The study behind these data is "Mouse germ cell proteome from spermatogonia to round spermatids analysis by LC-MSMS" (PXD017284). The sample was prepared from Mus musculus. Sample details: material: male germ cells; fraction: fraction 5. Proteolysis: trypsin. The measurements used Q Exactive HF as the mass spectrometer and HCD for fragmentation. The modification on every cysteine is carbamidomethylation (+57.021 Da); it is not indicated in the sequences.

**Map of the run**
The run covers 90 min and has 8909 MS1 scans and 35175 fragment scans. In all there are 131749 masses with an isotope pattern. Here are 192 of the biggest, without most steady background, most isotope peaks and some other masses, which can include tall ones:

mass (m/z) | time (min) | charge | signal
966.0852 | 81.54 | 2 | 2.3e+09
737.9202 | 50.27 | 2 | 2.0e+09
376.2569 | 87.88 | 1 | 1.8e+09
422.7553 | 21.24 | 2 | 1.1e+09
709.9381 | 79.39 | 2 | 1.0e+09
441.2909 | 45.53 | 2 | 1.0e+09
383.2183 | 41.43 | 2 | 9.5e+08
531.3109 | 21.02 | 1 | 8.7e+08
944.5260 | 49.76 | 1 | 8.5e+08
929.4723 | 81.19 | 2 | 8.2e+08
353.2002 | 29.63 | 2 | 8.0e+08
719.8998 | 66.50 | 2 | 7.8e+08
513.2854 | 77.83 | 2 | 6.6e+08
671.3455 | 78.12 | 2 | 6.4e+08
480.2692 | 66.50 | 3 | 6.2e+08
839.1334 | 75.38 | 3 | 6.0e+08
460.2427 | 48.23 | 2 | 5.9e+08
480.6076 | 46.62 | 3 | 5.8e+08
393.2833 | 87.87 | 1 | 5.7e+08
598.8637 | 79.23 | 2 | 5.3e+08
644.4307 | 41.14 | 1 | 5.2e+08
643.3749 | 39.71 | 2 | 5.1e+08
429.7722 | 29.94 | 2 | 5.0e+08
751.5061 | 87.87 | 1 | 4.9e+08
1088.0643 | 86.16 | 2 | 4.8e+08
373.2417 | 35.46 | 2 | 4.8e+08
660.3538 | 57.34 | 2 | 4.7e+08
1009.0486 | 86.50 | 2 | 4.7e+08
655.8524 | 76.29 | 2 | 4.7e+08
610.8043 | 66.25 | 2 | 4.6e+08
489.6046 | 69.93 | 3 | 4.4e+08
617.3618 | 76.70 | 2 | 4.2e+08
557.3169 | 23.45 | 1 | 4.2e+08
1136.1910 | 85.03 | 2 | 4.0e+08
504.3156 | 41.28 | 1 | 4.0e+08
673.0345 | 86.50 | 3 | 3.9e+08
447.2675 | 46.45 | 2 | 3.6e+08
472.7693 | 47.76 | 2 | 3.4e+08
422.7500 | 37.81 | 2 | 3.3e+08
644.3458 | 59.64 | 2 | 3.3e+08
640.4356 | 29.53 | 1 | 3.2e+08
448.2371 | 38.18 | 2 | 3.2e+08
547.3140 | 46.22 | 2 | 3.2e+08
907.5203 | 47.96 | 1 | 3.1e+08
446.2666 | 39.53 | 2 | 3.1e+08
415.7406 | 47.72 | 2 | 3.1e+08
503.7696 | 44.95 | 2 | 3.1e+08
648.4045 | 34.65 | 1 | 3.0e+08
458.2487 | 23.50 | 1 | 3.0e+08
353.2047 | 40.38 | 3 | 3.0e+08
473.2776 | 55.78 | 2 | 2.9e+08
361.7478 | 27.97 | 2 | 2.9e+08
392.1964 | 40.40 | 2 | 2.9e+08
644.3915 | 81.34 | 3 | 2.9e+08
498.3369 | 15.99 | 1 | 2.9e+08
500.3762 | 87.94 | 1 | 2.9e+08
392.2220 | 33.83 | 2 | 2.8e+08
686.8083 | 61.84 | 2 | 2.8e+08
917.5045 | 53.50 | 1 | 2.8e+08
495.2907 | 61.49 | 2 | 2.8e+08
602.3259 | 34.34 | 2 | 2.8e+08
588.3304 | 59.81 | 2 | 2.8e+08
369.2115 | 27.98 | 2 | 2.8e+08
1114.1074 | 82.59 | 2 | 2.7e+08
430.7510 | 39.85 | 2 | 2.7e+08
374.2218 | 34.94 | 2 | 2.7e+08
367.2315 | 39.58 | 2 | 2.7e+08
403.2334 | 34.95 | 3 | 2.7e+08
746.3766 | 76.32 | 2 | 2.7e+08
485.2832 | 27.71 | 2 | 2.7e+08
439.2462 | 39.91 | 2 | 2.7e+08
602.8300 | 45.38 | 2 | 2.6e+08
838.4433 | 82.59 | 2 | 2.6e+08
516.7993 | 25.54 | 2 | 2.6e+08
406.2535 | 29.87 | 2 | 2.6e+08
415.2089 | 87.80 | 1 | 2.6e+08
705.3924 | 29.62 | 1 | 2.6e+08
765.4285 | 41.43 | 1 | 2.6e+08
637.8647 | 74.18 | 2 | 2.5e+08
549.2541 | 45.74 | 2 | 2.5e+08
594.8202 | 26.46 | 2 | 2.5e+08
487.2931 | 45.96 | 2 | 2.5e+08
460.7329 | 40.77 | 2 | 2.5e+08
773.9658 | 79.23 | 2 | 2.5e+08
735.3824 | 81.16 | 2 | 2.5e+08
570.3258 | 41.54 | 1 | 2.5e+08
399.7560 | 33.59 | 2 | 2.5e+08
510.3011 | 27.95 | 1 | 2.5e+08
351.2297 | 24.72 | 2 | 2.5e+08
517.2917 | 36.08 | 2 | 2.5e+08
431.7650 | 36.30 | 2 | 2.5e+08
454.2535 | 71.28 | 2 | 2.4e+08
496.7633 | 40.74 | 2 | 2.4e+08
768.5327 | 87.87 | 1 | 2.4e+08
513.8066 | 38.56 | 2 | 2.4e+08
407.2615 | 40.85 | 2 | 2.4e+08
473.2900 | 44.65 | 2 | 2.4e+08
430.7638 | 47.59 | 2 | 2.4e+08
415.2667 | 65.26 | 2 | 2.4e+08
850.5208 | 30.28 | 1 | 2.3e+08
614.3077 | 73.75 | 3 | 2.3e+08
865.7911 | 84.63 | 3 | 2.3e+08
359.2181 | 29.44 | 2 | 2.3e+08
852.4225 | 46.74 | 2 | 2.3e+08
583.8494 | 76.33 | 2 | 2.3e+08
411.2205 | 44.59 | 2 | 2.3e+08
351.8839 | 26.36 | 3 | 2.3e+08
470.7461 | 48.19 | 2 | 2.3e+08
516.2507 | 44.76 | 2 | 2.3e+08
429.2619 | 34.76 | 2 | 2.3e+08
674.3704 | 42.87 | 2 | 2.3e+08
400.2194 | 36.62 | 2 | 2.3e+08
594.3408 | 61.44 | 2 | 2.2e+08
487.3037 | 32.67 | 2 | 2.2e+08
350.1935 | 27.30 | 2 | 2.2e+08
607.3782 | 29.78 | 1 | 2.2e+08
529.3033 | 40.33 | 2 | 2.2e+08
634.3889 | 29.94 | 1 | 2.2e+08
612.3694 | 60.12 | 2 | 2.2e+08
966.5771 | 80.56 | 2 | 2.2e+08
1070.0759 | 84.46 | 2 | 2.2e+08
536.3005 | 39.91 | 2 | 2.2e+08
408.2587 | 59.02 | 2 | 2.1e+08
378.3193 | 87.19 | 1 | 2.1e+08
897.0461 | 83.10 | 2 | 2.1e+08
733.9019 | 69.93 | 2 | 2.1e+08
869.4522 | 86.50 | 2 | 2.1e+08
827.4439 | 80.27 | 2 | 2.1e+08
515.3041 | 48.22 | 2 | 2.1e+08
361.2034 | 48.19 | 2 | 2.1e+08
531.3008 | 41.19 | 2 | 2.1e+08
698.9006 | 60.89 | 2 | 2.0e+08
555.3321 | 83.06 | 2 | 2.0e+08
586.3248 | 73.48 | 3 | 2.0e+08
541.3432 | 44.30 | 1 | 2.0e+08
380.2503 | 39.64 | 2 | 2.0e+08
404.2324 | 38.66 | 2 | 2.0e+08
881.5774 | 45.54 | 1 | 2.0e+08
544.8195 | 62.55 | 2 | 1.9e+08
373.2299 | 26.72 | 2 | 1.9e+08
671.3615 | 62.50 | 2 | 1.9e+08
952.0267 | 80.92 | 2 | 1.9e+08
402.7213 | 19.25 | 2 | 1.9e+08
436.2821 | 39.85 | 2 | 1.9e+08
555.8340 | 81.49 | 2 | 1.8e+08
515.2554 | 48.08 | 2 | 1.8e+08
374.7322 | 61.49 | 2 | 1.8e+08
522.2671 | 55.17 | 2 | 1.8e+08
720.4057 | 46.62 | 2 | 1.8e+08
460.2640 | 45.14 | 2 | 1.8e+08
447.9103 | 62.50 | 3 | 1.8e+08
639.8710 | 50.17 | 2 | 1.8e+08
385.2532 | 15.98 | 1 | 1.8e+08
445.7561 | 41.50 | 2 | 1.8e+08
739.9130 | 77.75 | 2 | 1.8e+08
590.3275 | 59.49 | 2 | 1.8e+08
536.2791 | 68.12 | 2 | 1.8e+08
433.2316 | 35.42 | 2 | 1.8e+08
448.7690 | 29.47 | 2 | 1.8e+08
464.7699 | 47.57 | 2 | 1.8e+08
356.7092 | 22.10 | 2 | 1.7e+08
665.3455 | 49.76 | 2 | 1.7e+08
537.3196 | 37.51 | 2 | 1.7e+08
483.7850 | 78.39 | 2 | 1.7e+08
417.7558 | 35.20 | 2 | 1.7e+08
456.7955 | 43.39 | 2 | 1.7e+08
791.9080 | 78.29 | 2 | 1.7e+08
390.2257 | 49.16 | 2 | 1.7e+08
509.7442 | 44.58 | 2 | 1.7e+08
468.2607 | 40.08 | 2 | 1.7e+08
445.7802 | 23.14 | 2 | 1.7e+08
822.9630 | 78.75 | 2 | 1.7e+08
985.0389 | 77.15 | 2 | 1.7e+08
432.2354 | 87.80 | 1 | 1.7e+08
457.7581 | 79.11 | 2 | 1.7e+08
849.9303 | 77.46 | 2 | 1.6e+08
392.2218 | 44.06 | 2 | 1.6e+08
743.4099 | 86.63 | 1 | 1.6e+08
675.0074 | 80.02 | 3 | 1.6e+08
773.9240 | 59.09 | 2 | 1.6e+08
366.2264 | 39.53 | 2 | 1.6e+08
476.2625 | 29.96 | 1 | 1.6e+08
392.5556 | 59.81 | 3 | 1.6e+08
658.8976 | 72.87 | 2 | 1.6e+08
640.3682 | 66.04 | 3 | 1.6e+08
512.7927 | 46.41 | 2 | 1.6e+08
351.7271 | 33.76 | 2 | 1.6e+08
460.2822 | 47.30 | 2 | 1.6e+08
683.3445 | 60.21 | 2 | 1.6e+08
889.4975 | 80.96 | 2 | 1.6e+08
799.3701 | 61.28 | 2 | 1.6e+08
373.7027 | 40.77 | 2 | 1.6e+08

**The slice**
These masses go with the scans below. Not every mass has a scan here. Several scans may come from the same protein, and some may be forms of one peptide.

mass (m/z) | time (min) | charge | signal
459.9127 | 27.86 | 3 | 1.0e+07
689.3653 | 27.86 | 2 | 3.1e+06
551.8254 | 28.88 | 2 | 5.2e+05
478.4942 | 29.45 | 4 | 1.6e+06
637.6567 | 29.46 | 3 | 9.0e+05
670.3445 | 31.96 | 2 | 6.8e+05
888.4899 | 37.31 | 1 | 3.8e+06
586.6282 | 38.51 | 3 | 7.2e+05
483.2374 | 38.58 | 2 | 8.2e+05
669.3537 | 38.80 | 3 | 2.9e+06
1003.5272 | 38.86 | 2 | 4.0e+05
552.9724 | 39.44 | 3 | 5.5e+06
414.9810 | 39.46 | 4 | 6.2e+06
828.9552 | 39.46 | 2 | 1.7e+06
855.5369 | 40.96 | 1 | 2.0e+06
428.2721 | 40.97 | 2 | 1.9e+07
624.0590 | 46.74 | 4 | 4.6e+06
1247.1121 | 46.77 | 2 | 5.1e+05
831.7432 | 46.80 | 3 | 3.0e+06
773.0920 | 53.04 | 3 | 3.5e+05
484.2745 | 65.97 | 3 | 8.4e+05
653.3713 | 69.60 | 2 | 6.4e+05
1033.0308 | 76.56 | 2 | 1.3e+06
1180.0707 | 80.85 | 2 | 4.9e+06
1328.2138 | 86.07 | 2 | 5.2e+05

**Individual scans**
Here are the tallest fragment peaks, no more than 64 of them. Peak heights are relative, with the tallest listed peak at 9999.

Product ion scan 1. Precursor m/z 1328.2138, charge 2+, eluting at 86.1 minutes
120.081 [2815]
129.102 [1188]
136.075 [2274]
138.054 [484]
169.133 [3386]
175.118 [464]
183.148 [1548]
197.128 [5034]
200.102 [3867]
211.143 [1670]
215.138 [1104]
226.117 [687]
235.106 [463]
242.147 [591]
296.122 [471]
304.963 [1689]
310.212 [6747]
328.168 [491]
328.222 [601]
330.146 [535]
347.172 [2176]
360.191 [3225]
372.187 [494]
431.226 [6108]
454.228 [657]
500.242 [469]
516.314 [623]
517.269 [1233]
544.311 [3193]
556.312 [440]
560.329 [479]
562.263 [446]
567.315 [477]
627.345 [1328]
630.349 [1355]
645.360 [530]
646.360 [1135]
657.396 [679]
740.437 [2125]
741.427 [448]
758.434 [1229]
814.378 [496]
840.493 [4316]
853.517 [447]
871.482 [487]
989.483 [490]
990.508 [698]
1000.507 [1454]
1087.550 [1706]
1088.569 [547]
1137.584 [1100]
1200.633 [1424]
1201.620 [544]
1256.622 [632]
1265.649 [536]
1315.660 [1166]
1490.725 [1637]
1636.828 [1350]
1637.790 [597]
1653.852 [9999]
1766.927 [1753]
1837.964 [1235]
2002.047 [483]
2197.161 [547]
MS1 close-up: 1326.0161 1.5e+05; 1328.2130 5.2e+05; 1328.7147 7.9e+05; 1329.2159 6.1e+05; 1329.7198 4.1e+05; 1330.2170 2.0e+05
Peptide candidates: {"LTLMPVYALPQLDLSCPLLQQNK": 0.99}
From: Nuclear pore membrane glycoprotein 210 (Nup210, Q9QY81)
Peak annotations: y(1)-H2O = 129.102, immonium Y = 136.075, internal LP-CO = 183.148, b(2)-H2O = 197.128, internal LP = 211.143, b(2) = 215.138, internal PQ = 226.117, internal YA = 235.106, internal QL = 242.147, b(3)-H2O = 310.212, internal MPV = 328.168, b(3) = 328.222, internal PVY = 360.191, y(3)-NH3 = 372.187, internal PVYA = 431.226, internal PQLD = 454.228, y(4)-NH3 = 500.242, y(4) = 517.269, internal PVYAL = 544.311, b(5) = 556.312, y(5) = 630.349, y(7) = 840.493, y(8) = 1000.507, y(9) = 1087.550, y(10) = 1200.633, y(11) = 1315.660, y(14)-NH3 = 1636.828, y(14) = 1653.852, y(15) = 1766.927, y(16) = 1837.964, y(19) = 2197.161

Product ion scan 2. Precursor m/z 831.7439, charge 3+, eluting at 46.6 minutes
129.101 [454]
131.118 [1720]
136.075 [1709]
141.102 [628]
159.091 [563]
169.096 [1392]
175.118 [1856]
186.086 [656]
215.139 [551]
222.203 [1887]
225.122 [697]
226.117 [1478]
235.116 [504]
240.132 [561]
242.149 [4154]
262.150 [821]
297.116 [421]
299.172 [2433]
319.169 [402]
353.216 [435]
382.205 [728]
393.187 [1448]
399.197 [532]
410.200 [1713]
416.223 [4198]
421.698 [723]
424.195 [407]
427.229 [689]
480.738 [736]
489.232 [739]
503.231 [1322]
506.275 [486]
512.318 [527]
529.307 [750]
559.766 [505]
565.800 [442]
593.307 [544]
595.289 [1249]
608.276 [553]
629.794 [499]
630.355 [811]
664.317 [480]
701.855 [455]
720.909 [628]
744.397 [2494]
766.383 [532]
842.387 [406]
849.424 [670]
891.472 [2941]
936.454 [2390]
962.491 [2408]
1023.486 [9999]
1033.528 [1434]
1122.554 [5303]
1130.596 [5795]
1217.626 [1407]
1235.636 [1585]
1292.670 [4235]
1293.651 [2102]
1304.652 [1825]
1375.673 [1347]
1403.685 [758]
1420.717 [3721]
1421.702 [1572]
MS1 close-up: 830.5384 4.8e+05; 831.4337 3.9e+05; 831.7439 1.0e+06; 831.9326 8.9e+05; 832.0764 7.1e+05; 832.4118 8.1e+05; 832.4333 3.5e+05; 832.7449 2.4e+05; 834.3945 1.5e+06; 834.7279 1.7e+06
Peptide candidates: {"ASPQHSPHYLASSPAAFNTLPSGR": 0.98}
From: Nuclear pore membrane glycoprotein 210 (Nup210, Q9QY81)
Peak annotations: immonium Y = 136.075, internal PA-CO = 141.102, internal PA = 169.096, y(1) = 175.118, internal TL = 215.139, internal PQ = 226.117, internal PH = 235.116, internal PAA = 240.132, y(3) = 319.169, y(4)-NH3 = 399.197, y(4) = 416.223, b(8)²⁺ = 421.698, b(9)²⁺ = 503.231, y(5) = 529.307, b(10)²⁺ = 559.766, y(11)²⁺ = 565.800, b(11)²⁺ = 595.289, b(6) = 608.276, b(12)-H2O²⁺ = 629.794, y(6) = 630.355, y(7) = 744.397, b(8) = 842.387, y(8) = 891.472, y(9) = 962.491, y(10) = 1033.528, b(22)-H2O²⁺ = 1122.554, y(11) = 1130.596, y(12) = 1217.626, y(13) = 1304.652, y(14) = 1375.673
Further peaks fit a co-eluting peptide: LQQGLVSSQQSLMSR/2 at m/z 831.43, with b(2) = 242.149, y(2) = 262.150, y(3) = 393.187, b(4) = 427.229, y(4) = 506.275, y(5) = 593.307, y(7) = 849.424, y(8) = 936.454, y(9) = 1023.486, y(11) = 1235.636, y(13) = 1420.717

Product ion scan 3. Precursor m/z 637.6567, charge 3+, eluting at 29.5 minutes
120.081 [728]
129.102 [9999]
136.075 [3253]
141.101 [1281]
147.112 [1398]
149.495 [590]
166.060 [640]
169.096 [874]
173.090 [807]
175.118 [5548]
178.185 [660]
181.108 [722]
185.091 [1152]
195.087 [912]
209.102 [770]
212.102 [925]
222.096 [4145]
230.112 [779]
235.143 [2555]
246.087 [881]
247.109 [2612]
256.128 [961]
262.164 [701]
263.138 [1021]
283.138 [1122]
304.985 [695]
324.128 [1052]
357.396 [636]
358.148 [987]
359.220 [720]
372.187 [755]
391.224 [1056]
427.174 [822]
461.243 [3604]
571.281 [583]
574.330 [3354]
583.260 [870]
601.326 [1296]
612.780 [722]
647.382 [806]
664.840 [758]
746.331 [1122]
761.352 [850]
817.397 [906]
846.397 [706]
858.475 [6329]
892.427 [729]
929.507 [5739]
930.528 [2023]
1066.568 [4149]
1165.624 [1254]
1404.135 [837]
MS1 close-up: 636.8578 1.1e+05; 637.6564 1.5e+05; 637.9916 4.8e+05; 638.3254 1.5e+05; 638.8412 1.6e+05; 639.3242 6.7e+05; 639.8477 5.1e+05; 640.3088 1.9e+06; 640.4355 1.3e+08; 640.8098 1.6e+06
Peptide candidates: {"KMEGHYVHAGNILGTQR": 0.99}
From: Large ribosomal subunit protein bL27m (Mrpl27, Q99N92)
Peak annotations: immonium Y = 136.075, y(1) = 175.118, internal HA-CO = 181.108, internal GH = 195.087, internal HA = 209.102, internal TQ-H2O = 212.102, internal TQ = 230.112, internal YV-CO = 235.143, internal YV = 263.138, internal EGH = 324.128, internal GHY = 358.148, y(4) = 461.243, y(5) = 574.330, b(5) = 583.260, b(11)²⁺ = 612.780, y(12)²⁺ = 664.840, b(6) = 746.331, y(15)-H2O²⁺ = 817.397, y(8) = 858.475, y(9) = 929.507, y(10) = 1066.568, y(11) = 1165.624

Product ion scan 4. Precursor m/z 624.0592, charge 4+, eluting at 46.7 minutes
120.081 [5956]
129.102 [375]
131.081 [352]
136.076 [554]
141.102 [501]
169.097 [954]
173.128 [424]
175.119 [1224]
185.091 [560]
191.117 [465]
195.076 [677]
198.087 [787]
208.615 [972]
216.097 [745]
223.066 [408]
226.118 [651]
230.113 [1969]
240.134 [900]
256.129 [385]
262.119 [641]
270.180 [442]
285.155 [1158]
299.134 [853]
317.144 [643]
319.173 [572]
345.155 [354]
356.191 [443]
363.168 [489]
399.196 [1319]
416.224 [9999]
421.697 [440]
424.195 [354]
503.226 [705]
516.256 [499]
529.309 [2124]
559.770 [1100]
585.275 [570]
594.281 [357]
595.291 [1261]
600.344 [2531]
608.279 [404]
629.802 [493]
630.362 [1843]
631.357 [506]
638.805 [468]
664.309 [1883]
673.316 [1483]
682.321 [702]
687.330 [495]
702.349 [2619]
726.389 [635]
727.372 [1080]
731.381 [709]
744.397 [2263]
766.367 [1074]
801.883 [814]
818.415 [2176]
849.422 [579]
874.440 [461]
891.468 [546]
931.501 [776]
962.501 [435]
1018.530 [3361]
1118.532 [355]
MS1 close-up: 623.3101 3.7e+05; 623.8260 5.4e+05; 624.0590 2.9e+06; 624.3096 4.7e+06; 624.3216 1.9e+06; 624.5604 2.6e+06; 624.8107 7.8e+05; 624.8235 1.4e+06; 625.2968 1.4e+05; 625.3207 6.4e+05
Same neutral mass as scan 2, at another charge and at about the same time. Recurring here: scan 2's y(1), y(3), y(4), y(5), y(6), y(7), y(8) and y(9).
Peptide candidates: {"ASPQHSPHYLASSPAAFNTLPSGR": 0.99}
From: Nuclear pore membrane glycoprotein 210 (Nup210, Q9QY81)
Peak annotations: immonium F = 120.081, a(2) = 131.081, immonium Y = 136.076, internal PA-CO = 141.102, internal PA = 169.097, y(1) = 175.119, internal SP = 185.091, internal NT-H2O = 198.087, y(4)²⁺ = 208.615, internal NT = 216.097, internal PQ = 226.118, internal PAA = 240.134, b(3) = 256.129, internal FN = 262.119, y(3) = 319.173, internal FNT-H2O = 345.155, internal FNT = 363.168, y(4)-NH3 = 399.196, y(4) = 416.224, b(8)²⁺ = 421.697, b(9)²⁺ = 503.226, y(5) = 529.309, b(10)²⁺ = 559.770, b(11)²⁺ = 595.291, b(6) = 608.279, b(12)-H2O²⁺ = 629.802, y(6) = 630.362, b(12)²⁺ = 638.805, b(13)-H2O²⁺ = 673.316, b(13)²⁺ = 682.321, y(7)-H2O = 726.389, y(7)-NH3 = 727.372, y(7) = 744.397, b(15)²⁺ = 766.367, b(16)²⁺ = 801.883, y(8)-NH3 = 874.440, y(8) = 891.468, y(9) = 962.501, b(10) = 1118.532

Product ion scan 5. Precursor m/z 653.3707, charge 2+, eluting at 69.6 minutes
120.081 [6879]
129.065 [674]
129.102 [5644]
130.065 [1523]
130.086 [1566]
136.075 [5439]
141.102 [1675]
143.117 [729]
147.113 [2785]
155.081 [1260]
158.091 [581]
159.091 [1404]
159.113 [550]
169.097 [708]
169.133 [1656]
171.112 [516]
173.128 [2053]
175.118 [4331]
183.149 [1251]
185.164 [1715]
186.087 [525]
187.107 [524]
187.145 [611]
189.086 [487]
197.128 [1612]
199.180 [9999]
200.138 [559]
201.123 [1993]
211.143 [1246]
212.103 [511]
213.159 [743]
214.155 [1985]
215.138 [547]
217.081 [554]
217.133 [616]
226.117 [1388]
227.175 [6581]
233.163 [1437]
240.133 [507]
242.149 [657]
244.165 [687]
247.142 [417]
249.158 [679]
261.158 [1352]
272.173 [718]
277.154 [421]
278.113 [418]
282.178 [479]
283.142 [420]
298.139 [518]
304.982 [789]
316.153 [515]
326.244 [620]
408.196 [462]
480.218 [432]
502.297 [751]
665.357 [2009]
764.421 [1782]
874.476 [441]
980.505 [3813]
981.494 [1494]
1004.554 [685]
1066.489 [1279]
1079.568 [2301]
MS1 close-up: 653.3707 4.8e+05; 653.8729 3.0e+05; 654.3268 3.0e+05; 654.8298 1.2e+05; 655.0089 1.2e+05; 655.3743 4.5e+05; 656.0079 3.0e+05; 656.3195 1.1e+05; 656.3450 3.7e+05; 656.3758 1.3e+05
Peptide candidates: {"LLVSEVYNQLK": 0.99}
From: Cullin-4B (Cul4b, A2A432)
Peak annotations: y(1)-H2O = 129.102, y(1)-NH3 = 130.086, immonium Y = 136.075, y(1) = 147.113, a(2) = 199.180, b(2) = 227.175, b(3) = 326.244, y(4) = 502.297, y(5) = 665.357, y(6) = 764.421, y(8) = 980.505, y(9) = 1079.568

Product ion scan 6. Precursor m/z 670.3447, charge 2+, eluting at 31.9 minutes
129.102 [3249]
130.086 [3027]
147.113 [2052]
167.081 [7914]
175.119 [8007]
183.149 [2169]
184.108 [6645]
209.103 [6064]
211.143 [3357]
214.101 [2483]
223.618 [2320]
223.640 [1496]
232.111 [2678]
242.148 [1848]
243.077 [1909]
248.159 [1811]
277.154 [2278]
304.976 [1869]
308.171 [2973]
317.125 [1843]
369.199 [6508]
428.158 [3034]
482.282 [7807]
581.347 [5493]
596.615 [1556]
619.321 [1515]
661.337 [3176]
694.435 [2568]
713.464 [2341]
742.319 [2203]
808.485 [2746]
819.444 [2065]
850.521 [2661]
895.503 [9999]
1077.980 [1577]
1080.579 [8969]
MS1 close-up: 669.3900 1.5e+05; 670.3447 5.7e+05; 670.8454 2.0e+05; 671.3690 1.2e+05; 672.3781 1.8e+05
Peptide candidates: {"QMGQSNLVLGHR": 0.99}
From: Nuclear pore membrane glycoprotein 210 (Nup210, Q9QY81)
Peak annotations: y(1) = 175.119, a(2) = 232.111, b(2)-NH3 = 243.077, internal LGH = 308.171, b(3) = 317.125, y(3) = 369.199, b(4)-NH3 = 428.158, y(4) = 482.282, y(5) = 581.347, precursor-H2O²⁺ = 661.337, y(6) = 694.435, b(7)-NH3 = 742.319, y(7) = 808.485, y(8) = 895.503, y(10) = 1080.579

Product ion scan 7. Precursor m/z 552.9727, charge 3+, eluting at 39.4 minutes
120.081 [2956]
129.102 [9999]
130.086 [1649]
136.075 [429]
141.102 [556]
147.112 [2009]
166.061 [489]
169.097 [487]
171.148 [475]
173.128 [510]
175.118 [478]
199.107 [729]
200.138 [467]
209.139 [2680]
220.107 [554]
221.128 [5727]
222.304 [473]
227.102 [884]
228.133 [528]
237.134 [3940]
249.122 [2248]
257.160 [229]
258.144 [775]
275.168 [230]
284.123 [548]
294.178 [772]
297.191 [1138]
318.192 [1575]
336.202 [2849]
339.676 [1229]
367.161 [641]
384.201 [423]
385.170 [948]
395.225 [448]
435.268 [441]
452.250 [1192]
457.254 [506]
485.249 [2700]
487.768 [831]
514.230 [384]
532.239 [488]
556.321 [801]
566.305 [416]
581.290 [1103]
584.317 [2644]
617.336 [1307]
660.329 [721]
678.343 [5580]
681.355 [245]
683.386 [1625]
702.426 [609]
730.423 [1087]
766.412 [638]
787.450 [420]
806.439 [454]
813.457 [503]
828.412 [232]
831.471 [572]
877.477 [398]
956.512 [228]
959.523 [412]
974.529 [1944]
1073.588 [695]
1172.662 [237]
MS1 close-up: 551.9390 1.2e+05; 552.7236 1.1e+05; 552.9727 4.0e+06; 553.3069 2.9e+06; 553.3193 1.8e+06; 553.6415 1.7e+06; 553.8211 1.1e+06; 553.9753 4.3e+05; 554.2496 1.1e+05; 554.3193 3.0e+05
Peptide candidates: {"TFVHVVPAKPEGTFK": 0.99}
From: Large ribosomal subunit protein bL27m (Mrpl27, Q99N92)
Peak annotations: immonium F = 120.081, y(1)-H2O = 129.102, y(1)-NH3 = 130.086, internal PA-CO = 141.102, y(1) = 147.112, internal PA = 169.097, internal PE-CO = 199.107, internal AK = 200.138, internal VH-CO = 209.139, a(2) = 221.128, internal PE = 227.102, internal VH = 237.134, b(2) = 249.122, internal PEG = 284.123, y(2) = 294.178, internal PAK = 297.191, internal VHV = 336.202, y(6)²⁺ = 339.676, internal FVH = 384.201, internal PEGT = 385.170, y(3) = 395.225, internal VHVV = 435.268, y(4) = 452.250, a(4) = 457.254, b(4) = 485.249, y(9)²⁺ = 487.768, internal PEGTF = 532.239, a(5) = 556.321, b(5)-H2O = 566.305, y(5) = 581.290, b(5) = 584.317, y(6)-H2O = 660.329, y(6) = 678.343, b(6) = 683.386, y(7) = 806.439, y(8) = 877.477, y(9)-H2O = 956.512, y(9) = 974.529, y(10) = 1073.588, y(11) = 1172.662

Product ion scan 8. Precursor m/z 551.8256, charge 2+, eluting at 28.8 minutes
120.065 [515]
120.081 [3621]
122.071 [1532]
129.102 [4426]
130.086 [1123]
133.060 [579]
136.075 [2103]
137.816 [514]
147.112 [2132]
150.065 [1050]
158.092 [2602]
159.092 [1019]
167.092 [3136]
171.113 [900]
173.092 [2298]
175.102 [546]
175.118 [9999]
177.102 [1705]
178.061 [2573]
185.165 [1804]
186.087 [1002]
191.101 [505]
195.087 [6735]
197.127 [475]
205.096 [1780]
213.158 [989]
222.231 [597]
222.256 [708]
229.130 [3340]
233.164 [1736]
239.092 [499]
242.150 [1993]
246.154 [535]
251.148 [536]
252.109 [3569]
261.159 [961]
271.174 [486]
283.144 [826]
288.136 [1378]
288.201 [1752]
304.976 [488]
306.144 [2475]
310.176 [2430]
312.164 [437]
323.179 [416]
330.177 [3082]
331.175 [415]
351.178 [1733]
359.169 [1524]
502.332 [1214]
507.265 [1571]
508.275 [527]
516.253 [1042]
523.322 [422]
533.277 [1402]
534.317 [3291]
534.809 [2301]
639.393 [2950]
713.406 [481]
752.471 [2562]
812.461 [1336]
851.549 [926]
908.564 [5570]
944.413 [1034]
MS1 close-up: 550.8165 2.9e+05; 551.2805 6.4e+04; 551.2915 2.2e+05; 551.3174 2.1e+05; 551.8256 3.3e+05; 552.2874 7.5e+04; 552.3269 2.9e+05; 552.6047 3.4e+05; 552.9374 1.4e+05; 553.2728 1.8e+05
Peptide candidates: {"GHGVLHTLIR": 0.99}
From: DDB1- and CUL4-associated factor 11 (Dcaf11, Q91VU6)
Peak annotations: y(1)-NH3 = 158.092, a(2) = 167.092, y(1) = 175.118, b(2) = 195.087, b(3) = 252.109, y(2)-NH3 = 271.174, y(2) = 288.201, b(4) = 351.178, y(4) = 502.332, y(9)²⁺ = 523.322, y(5) = 639.393, y(6) = 752.471, y(7) = 851.549, y(8) = 908.564

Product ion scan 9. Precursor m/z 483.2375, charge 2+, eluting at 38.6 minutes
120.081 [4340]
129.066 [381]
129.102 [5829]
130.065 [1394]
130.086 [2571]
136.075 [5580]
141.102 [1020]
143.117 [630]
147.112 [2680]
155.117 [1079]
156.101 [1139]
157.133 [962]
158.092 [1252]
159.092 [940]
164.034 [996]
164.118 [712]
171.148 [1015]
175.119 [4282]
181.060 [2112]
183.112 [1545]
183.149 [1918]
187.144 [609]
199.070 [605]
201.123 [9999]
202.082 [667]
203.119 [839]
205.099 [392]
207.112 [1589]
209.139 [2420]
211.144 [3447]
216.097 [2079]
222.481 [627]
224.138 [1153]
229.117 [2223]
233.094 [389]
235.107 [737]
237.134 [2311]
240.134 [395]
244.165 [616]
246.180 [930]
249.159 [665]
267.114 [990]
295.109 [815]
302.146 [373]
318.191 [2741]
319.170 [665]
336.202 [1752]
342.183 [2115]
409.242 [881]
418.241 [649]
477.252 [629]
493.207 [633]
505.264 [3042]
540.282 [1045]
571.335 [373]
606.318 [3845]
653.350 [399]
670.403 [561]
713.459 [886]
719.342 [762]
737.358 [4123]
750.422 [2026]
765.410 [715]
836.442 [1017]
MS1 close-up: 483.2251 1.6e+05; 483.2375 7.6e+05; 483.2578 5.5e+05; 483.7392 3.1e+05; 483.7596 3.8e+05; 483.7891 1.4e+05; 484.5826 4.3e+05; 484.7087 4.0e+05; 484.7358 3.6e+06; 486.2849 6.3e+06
Peptide candidates: {"DIMTSVSGR": 0.99}
From: Acetyl-CoA carboxylase 1 (Acaca, Q5SWU9)
Peak annotations: y(1)-NH3 = 158.092, y(1) = 175.119, a(2) = 201.123, b(2) = 229.117, y(3)-NH3 = 302.146, y(3) = 319.170, y(4) = 418.241, y(5) = 505.264, y(6) = 606.318, y(7)-H2O = 719.342, y(7) = 737.358

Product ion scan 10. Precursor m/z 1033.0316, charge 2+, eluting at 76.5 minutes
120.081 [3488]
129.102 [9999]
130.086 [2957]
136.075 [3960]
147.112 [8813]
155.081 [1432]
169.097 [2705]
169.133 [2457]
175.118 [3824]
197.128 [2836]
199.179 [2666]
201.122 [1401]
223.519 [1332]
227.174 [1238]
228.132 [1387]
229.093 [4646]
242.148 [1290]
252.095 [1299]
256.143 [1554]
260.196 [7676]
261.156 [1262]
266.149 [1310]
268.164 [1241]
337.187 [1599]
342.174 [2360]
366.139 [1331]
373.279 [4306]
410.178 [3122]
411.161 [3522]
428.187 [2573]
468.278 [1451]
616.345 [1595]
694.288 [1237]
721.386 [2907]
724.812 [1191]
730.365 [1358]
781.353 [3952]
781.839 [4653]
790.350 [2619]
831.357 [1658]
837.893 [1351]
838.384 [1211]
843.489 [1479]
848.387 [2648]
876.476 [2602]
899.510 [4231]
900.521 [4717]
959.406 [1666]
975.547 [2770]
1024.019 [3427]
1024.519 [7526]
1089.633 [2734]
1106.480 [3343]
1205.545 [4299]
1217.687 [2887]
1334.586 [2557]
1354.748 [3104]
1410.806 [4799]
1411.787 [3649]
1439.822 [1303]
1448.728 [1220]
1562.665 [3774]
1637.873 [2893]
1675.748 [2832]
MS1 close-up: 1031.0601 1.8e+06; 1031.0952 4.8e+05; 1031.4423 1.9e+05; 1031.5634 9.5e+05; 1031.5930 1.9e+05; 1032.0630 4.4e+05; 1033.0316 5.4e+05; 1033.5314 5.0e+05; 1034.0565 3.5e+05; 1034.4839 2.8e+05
Peptide candidates: {"QAGGNPWHQFVENNLILK": 0.99}
From: 3-phosphoinositide-dependent protein kinase 1 (Pdpk1, Q9Z2A0)
Peak annotations: immonium F = 120.081, y(1)-H2O = 129.102, y(1)-NH3 = 130.086, y(1) = 147.112, internal LI-CO = 199.179, internal LI = 227.174, internal NL = 228.132, internal NN = 229.093, y(2) = 260.196, internal NNL = 342.174, y(3) = 373.279, b(5)-H2O = 410.178, b(5)-NH3 = 411.161, b(5) = 428.187, b(7)-NH3 = 694.288, b(13)-NH3²⁺ = 724.812, b(14)-H2O²⁺ = 781.353, b(14)-NH3²⁺ = 781.839, b(14)²⁺ = 790.350, b(8)-NH3 = 831.357, b(15)-H2O²⁺ = 837.893, b(15)-NH3²⁺ = 838.384, y(7) = 843.489, b(8) = 848.387, y(14)²⁺ = 876.476, b(9)-NH3 = 959.406, precursor-H2O²⁺ = 1024.019, precursor-NH3²⁺ = 1024.519, y(9) = 1089.633, b(10)-NH3 = 1106.480, b(11)-NH3 = 1205.545, y(10) = 1217.687, b(12)-NH3 = 1334.586, y(11) = 1354.748, b(14)-NH3 = 1562.665, y(13) = 1637.873, b(15)-NH3 = 1675.748

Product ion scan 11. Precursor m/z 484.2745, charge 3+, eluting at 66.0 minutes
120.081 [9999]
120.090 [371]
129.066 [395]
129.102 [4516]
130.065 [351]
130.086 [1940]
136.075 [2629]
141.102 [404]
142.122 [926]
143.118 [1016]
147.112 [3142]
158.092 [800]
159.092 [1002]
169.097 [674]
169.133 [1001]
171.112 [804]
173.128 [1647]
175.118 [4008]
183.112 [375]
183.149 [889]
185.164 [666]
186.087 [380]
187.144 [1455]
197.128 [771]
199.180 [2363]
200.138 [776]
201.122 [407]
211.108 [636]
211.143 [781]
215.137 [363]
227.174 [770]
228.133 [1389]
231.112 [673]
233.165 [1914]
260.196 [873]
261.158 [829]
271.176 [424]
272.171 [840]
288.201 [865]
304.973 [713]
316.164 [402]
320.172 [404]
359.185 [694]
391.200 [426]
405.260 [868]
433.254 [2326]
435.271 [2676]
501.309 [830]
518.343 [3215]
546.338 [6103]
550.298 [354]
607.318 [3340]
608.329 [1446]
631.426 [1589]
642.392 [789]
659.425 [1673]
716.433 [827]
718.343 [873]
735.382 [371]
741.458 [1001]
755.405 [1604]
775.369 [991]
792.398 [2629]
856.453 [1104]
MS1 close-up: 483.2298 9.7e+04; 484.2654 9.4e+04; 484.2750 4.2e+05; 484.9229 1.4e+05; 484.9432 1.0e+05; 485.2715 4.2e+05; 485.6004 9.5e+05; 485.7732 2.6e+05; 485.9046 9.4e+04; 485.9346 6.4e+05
Peptide candidates: {"RYLLLGQGDFIR": 0.99}
From: Gamma-tubulin complex component 3 (Tubgcp3, P58854)
Peak annotations: immonium F = 120.081, immonium Y = 136.075, internal LG-CO = 143.118, y(1)-NH3 = 158.092, internal LG = 171.112, y(1) = 175.118, internal GQ = 186.087, internal LL-CO = 199.180, internal LL = 227.174, internal FI-CO = 233.165, internal FI = 261.158, y(2)-NH3 = 271.176, y(2) = 288.201, b(2) = 320.172, y(6)-H2O²⁺ = 359.185, a(3) = 405.260, b(3) = 433.254, y(3) = 435.271, a(4) = 518.343, b(4) = 546.338, y(4) = 550.298, y(5) = 607.318, a(5) = 631.426, b(5)-NH3 = 642.392, b(5) = 659.425, b(6) = 716.433, y(6)-NH3 = 718.343, y(6) = 735.382, y(7)-NH3 = 775.369, y(7) = 792.398

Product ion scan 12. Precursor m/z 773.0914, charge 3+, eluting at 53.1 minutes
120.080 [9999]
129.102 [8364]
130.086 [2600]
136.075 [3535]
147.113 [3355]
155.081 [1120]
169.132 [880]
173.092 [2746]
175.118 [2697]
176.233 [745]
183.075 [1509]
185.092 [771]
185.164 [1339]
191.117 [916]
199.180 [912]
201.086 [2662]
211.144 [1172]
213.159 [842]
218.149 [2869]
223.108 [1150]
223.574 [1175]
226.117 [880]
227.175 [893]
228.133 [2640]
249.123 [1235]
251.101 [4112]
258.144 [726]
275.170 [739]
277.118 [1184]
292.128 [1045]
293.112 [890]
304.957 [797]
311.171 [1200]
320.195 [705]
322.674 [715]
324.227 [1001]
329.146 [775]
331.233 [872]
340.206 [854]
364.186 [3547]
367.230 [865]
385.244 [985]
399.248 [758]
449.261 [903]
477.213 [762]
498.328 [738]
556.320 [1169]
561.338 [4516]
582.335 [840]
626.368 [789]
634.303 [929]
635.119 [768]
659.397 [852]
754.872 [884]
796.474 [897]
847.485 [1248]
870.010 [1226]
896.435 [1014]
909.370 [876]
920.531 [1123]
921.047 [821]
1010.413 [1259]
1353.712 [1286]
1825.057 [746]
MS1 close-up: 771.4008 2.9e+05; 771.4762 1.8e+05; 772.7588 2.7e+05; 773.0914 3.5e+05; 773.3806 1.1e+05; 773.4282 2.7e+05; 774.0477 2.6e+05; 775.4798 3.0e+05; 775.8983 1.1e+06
Peptide candidates: {"EAFETFINKRPNKPAELIAK selected as M+1": 0.90}
From: Cullin-4B (Cul4b, A2A432)
Peak annotations: immonium F = 120.080, y(1)-H2O = 129.102, y(1)-NH3 = 130.086, y(1) = 147.113, a(2) = 173.092, b(2)-H2O = 183.075, b(2) = 201.086, y(2) = 218.149, y(3) = 331.233, y(14)²⁺ = 796.474, y(15)²⁺ = 870.010, y(16)²⁺ = 920.531

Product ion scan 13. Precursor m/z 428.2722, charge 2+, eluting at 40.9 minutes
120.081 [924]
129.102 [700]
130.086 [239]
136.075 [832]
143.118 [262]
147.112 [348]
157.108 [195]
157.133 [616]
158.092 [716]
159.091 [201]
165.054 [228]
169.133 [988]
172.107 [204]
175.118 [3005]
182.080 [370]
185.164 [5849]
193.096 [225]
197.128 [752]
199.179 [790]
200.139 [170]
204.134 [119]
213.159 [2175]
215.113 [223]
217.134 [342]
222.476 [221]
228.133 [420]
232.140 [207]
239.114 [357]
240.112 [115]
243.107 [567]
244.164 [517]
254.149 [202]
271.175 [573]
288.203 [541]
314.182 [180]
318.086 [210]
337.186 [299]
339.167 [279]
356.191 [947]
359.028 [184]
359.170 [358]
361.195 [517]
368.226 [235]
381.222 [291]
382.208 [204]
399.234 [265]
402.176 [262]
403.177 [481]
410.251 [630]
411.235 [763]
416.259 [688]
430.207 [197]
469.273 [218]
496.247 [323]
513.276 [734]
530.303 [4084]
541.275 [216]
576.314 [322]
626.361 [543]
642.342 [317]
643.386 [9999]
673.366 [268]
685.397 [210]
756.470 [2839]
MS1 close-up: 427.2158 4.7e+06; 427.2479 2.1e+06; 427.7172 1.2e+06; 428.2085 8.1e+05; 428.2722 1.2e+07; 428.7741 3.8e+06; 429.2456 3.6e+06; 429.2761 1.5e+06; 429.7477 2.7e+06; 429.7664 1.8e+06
Peptide candidates: {"VLLNQLR": 0.99}
From: Gamma-tubulin complex component 3 (Tubgcp3, P58854)
Peak annotations: y(1)-H2O = 157.108, y(1)-NH3 = 158.092, y(1) = 175.118, a(2) = 185.164, internal LN-CO = 200.139, b(2) = 213.159, internal NQ-CO = 215.113, internal LN = 228.133, internal NQ = 243.107, y(2)-NH3 = 271.175, y(2) = 288.203, internal LNQ = 356.191, y(3)-NH3 = 399.234, y(3) = 416.259, internal LLNQ = 469.273, y(4)-NH3 = 513.276, y(4) = 530.303, y(5)-NH3 = 626.361, y(5) = 643.386, y(6) = 756.470

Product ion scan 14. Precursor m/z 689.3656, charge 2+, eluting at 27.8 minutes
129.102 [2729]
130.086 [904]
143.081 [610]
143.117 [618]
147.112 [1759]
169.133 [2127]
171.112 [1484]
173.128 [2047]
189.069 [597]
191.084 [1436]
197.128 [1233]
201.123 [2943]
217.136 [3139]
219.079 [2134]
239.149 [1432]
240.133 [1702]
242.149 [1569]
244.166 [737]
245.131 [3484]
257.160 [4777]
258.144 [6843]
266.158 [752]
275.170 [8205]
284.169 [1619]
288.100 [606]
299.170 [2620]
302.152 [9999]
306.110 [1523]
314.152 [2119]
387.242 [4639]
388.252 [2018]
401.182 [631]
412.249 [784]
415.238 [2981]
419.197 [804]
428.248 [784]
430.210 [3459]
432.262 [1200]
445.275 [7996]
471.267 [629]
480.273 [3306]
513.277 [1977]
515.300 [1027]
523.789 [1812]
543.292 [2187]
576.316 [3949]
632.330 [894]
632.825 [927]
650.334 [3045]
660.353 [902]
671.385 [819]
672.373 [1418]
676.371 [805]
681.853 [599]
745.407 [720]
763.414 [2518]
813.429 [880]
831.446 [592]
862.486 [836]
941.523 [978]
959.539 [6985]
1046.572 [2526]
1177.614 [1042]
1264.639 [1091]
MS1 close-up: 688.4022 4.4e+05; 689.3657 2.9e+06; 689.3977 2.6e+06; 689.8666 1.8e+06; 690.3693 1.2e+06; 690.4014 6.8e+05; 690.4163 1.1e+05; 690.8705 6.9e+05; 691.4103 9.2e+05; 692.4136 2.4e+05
Peptide candidates: {"ISMSPVLHTQHK": 0.99}
From: Nuclear pore membrane glycoprotein 210 (Nup210, Q9QY81)
Peak annotations: y(1)-H2O = 129.102, y(1)-NH3 = 130.086, y(1) = 147.112, a(2) = 173.128, b(2) = 201.123, y(2)-H2O = 266.158, y(2) = 284.169, internal SMS-H2O = 288.100, internal SMS = 306.110, b(3)-H2O = 314.152, b(4)-H2O = 401.182, b(4) = 419.197, y(8)-H2O²⁺ = 471.267, y(8)²⁺ = 480.273, y(4) = 513.277, y(9)²⁺ = 523.789, y(5)-H2O = 632.330, y(11)²⁺ = 632.825, y(5) = 650.334, internal PVLHTQ = 676.371, y(6)-H2O = 745.407, y(6) = 763.414, y(7) = 862.486, y(8)-H2O = 941.523, y(8) = 959.539, y(9) = 1046.572, y(10) = 1177.614, y(11) = 1264.639

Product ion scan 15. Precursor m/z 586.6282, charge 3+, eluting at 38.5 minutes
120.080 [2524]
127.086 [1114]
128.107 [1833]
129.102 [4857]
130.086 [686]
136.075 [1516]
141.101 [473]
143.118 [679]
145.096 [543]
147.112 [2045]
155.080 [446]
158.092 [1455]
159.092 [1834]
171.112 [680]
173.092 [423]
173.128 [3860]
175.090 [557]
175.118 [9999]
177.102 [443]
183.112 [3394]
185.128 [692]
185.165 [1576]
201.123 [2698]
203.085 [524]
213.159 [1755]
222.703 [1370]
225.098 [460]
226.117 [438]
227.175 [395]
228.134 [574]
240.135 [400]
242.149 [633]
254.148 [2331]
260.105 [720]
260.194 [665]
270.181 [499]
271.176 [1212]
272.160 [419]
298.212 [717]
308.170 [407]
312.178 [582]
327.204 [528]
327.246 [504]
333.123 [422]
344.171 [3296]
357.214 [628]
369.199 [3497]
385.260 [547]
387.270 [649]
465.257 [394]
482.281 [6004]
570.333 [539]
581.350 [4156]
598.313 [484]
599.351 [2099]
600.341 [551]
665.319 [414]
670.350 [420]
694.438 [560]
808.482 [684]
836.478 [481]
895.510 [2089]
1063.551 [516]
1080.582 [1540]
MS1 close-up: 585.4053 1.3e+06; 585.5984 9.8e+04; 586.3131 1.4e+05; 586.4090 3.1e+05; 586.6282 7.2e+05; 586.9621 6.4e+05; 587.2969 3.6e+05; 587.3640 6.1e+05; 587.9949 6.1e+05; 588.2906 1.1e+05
Compared with scan 6, the neutral mass is about 418.19 Da heavier. The peaks in common include scan 6's y(1), y(3), y(4), y(5), y(6), y(7), y(8) and y(10).
Peptide candidates: {"VTAM[Oxidation]QMGQSNLVLGHR": 0.85, "VTAMQM[Oxidation]GQSNLVLGHR": 0.15}
Too few site-determining ions to place the modification firmly.
From: Nuclear pore membrane glycoprotein 210 (Nup210, Q9QY81)
Peak annotations, assuming the first: internal LG-CO = 143.118, internal TA-CO = 145.096, internal TA-H2O = 155.080, y(1)-NH3 = 158.092, internal LG = 171.112, internal TA = 173.092, a(2) = 173.128, y(1) = 175.118, b(2)-H2O = 183.112, internal LV-CO = 185.165, b(2) = 201.123, internal LV = 213.159, internal NL = 228.134, b(3)-H2O = 254.148, internal QM = 260.105, internal VLG = 270.181, b(3) = 272.160, internal LGH = 308.170, y(2) = 312.178, internal NLV = 327.204, y(3) = 369.199, y(4)-NH3 = 465.257, y(4) = 482.281, y(5) = 581.350, y(12)²⁺ = 670.350, y(6) = 694.438, y(7) = 808.482, y(8) = 895.510, y(10)-NH3 = 1063.551, y(10) = 1080.582

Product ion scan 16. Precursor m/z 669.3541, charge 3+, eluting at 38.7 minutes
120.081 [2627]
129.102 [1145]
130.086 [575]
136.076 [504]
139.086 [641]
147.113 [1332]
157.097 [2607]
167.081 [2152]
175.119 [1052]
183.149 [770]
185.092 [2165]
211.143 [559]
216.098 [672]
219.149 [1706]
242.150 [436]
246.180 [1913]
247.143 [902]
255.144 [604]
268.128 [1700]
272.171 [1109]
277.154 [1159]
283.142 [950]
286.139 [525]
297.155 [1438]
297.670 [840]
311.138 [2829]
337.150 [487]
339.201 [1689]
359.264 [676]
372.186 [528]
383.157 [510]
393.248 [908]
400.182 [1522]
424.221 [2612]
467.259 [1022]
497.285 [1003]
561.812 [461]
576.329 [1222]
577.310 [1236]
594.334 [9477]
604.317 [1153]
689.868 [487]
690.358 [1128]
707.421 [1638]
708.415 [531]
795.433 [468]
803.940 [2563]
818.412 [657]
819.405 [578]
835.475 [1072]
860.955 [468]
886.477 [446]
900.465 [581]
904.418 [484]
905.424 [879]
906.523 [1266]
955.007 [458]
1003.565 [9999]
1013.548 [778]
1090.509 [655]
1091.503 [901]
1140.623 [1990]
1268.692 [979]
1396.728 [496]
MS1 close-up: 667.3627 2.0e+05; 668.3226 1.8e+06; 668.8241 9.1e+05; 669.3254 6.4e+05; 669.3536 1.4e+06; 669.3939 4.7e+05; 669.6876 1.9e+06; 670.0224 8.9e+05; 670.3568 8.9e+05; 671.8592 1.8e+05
Peptide candidates: {"PSTNPLQQHPAQLPPQPR": 0.99}
From: 3-phosphoinositide-dependent protein kinase 1 (Pdpk1, Q9Z2A0)
Peak annotations: a(2) = 157.097, b(2)-H2O = 167.081, y(1) = 175.119, internal PL-CO = 183.149, b(2) = 185.092, internal PL = 211.143, internal TN = 216.098, internal LQ = 242.150, y(2)-NH3 = 255.144, b(3)-H2O = 268.128, y(2) = 272.171, b(3) = 286.139, internal PAQ = 297.155, y(5)²⁺ = 297.670, internal PLQ = 339.201, a(4) = 372.186, b(4)-NH3 = 383.157, b(4) = 400.182, internal PLQQ = 467.259, y(4) = 497.285, y(5)-NH3 = 577.310, y(5) = 594.334, internal PLQQH = 604.317, y(12)-NH3²⁺ = 690.358, y(6) = 707.421, y(14)-NH3²⁺ = 795.433, y(14)²⁺ = 803.940, y(7) = 835.475, y(15)²⁺ = 860.955, y(8) = 906.523, y(17)²⁺ = 955.007, y(9) = 1003.565, y(10) = 1140.623, y(11) = 1268.692, y(12) = 1396.728

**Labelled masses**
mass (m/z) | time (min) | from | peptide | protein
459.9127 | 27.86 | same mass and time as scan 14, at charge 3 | ISMSPVLHTQHK | Nup210
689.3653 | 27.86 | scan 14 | ISMSPVLHTQHK | Nup210
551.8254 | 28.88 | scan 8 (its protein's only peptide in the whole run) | GHGVLHTLIR | Dcaf11 (rests on one peptide)
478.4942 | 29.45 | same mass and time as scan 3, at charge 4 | KMEGHYVHAGNILGTQR | Mrpl27
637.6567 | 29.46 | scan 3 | KMEGHYVHAGNILGTQR | Mrpl27
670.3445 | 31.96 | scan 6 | QMGQSNLVLGHR | Nup210
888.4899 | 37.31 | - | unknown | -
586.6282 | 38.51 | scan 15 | VTAM[Oxidation]QMGQSNLVLGHR (site uncertain) | Nup210
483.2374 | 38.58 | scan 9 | DIMTSVSGR | Acaca
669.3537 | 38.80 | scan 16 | PSTNPLQQHPAQLPPQPR | Pdpk1
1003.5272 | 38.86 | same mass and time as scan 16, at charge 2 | PSTNPLQQHPAQLPPQPR | Pdpk1
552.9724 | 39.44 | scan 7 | TFVHVVPAKPEGTFK | Mrpl27
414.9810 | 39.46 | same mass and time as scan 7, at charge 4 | TFVHVVPAKPEGTFK | Mrpl27
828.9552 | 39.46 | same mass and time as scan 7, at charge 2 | TFVHVVPAKPEGTFK | Mrpl27
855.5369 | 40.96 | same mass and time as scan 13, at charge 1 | VLLNQLR | Tubgcp3
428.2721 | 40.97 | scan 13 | VLLNQLR | Tubgcp3
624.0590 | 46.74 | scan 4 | ASPQHSPHYLASSPAAFNTLPSGR | Nup210
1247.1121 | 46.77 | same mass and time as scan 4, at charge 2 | ASPQHSPHYLASSPAAFNTLPSGR | Nup210
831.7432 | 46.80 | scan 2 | ASPQHSPHYLASSPAAFNTLPSGR | Nup210
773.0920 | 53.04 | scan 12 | EAFETFINKRPNKPAELIAK selected as M+1 | Cul4b
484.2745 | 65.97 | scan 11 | RYLLLGQGDFIR | Tubgcp3
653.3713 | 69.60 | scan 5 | LLVSEVYNQLK | Cul4b
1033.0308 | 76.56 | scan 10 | QAGGNPWHQFVENNLILK | Pdpk1
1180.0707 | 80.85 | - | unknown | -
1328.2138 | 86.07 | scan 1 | LTLMPVYALPQLDLSCPLLQQNK | Nup210

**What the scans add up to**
- Scans 1, 2, 4, 6, 14 and 15: 5 peptides of Nuclear pore membrane glycoprotein 210 (Nup210, Q9QY81). These scans cover residues 310-325, 752-774, 1379-1390 and 1847-1870 of its 1886 residues.
- Scans 3 and 7: 2 peptides of Large ribosomal subunit protein bL27m (Mrpl27, Q99N92). These scans cover residues 55-71 and 129-143 of its 148 residues.
- Scans 5 and 12: 2 peptides of Cullin-4B (Cul4b, A2A432). These scans cover residues 603-622 and 925-935 of its 970 residues.
- Scans 10 and 16: 2 peptides of 3-phosphoinositide-dependent protein kinase 1 (Pdpk1, Q9Z2A0). These scans cover residues 61-78 and 445-462 of its 559 residues.
- Scans 11 and 13: 2 peptides of Gamma-tubulin complex component 3 (Tubgcp3, P58854). These scans cover residues 562-573 and 768-774 of its 905 residues.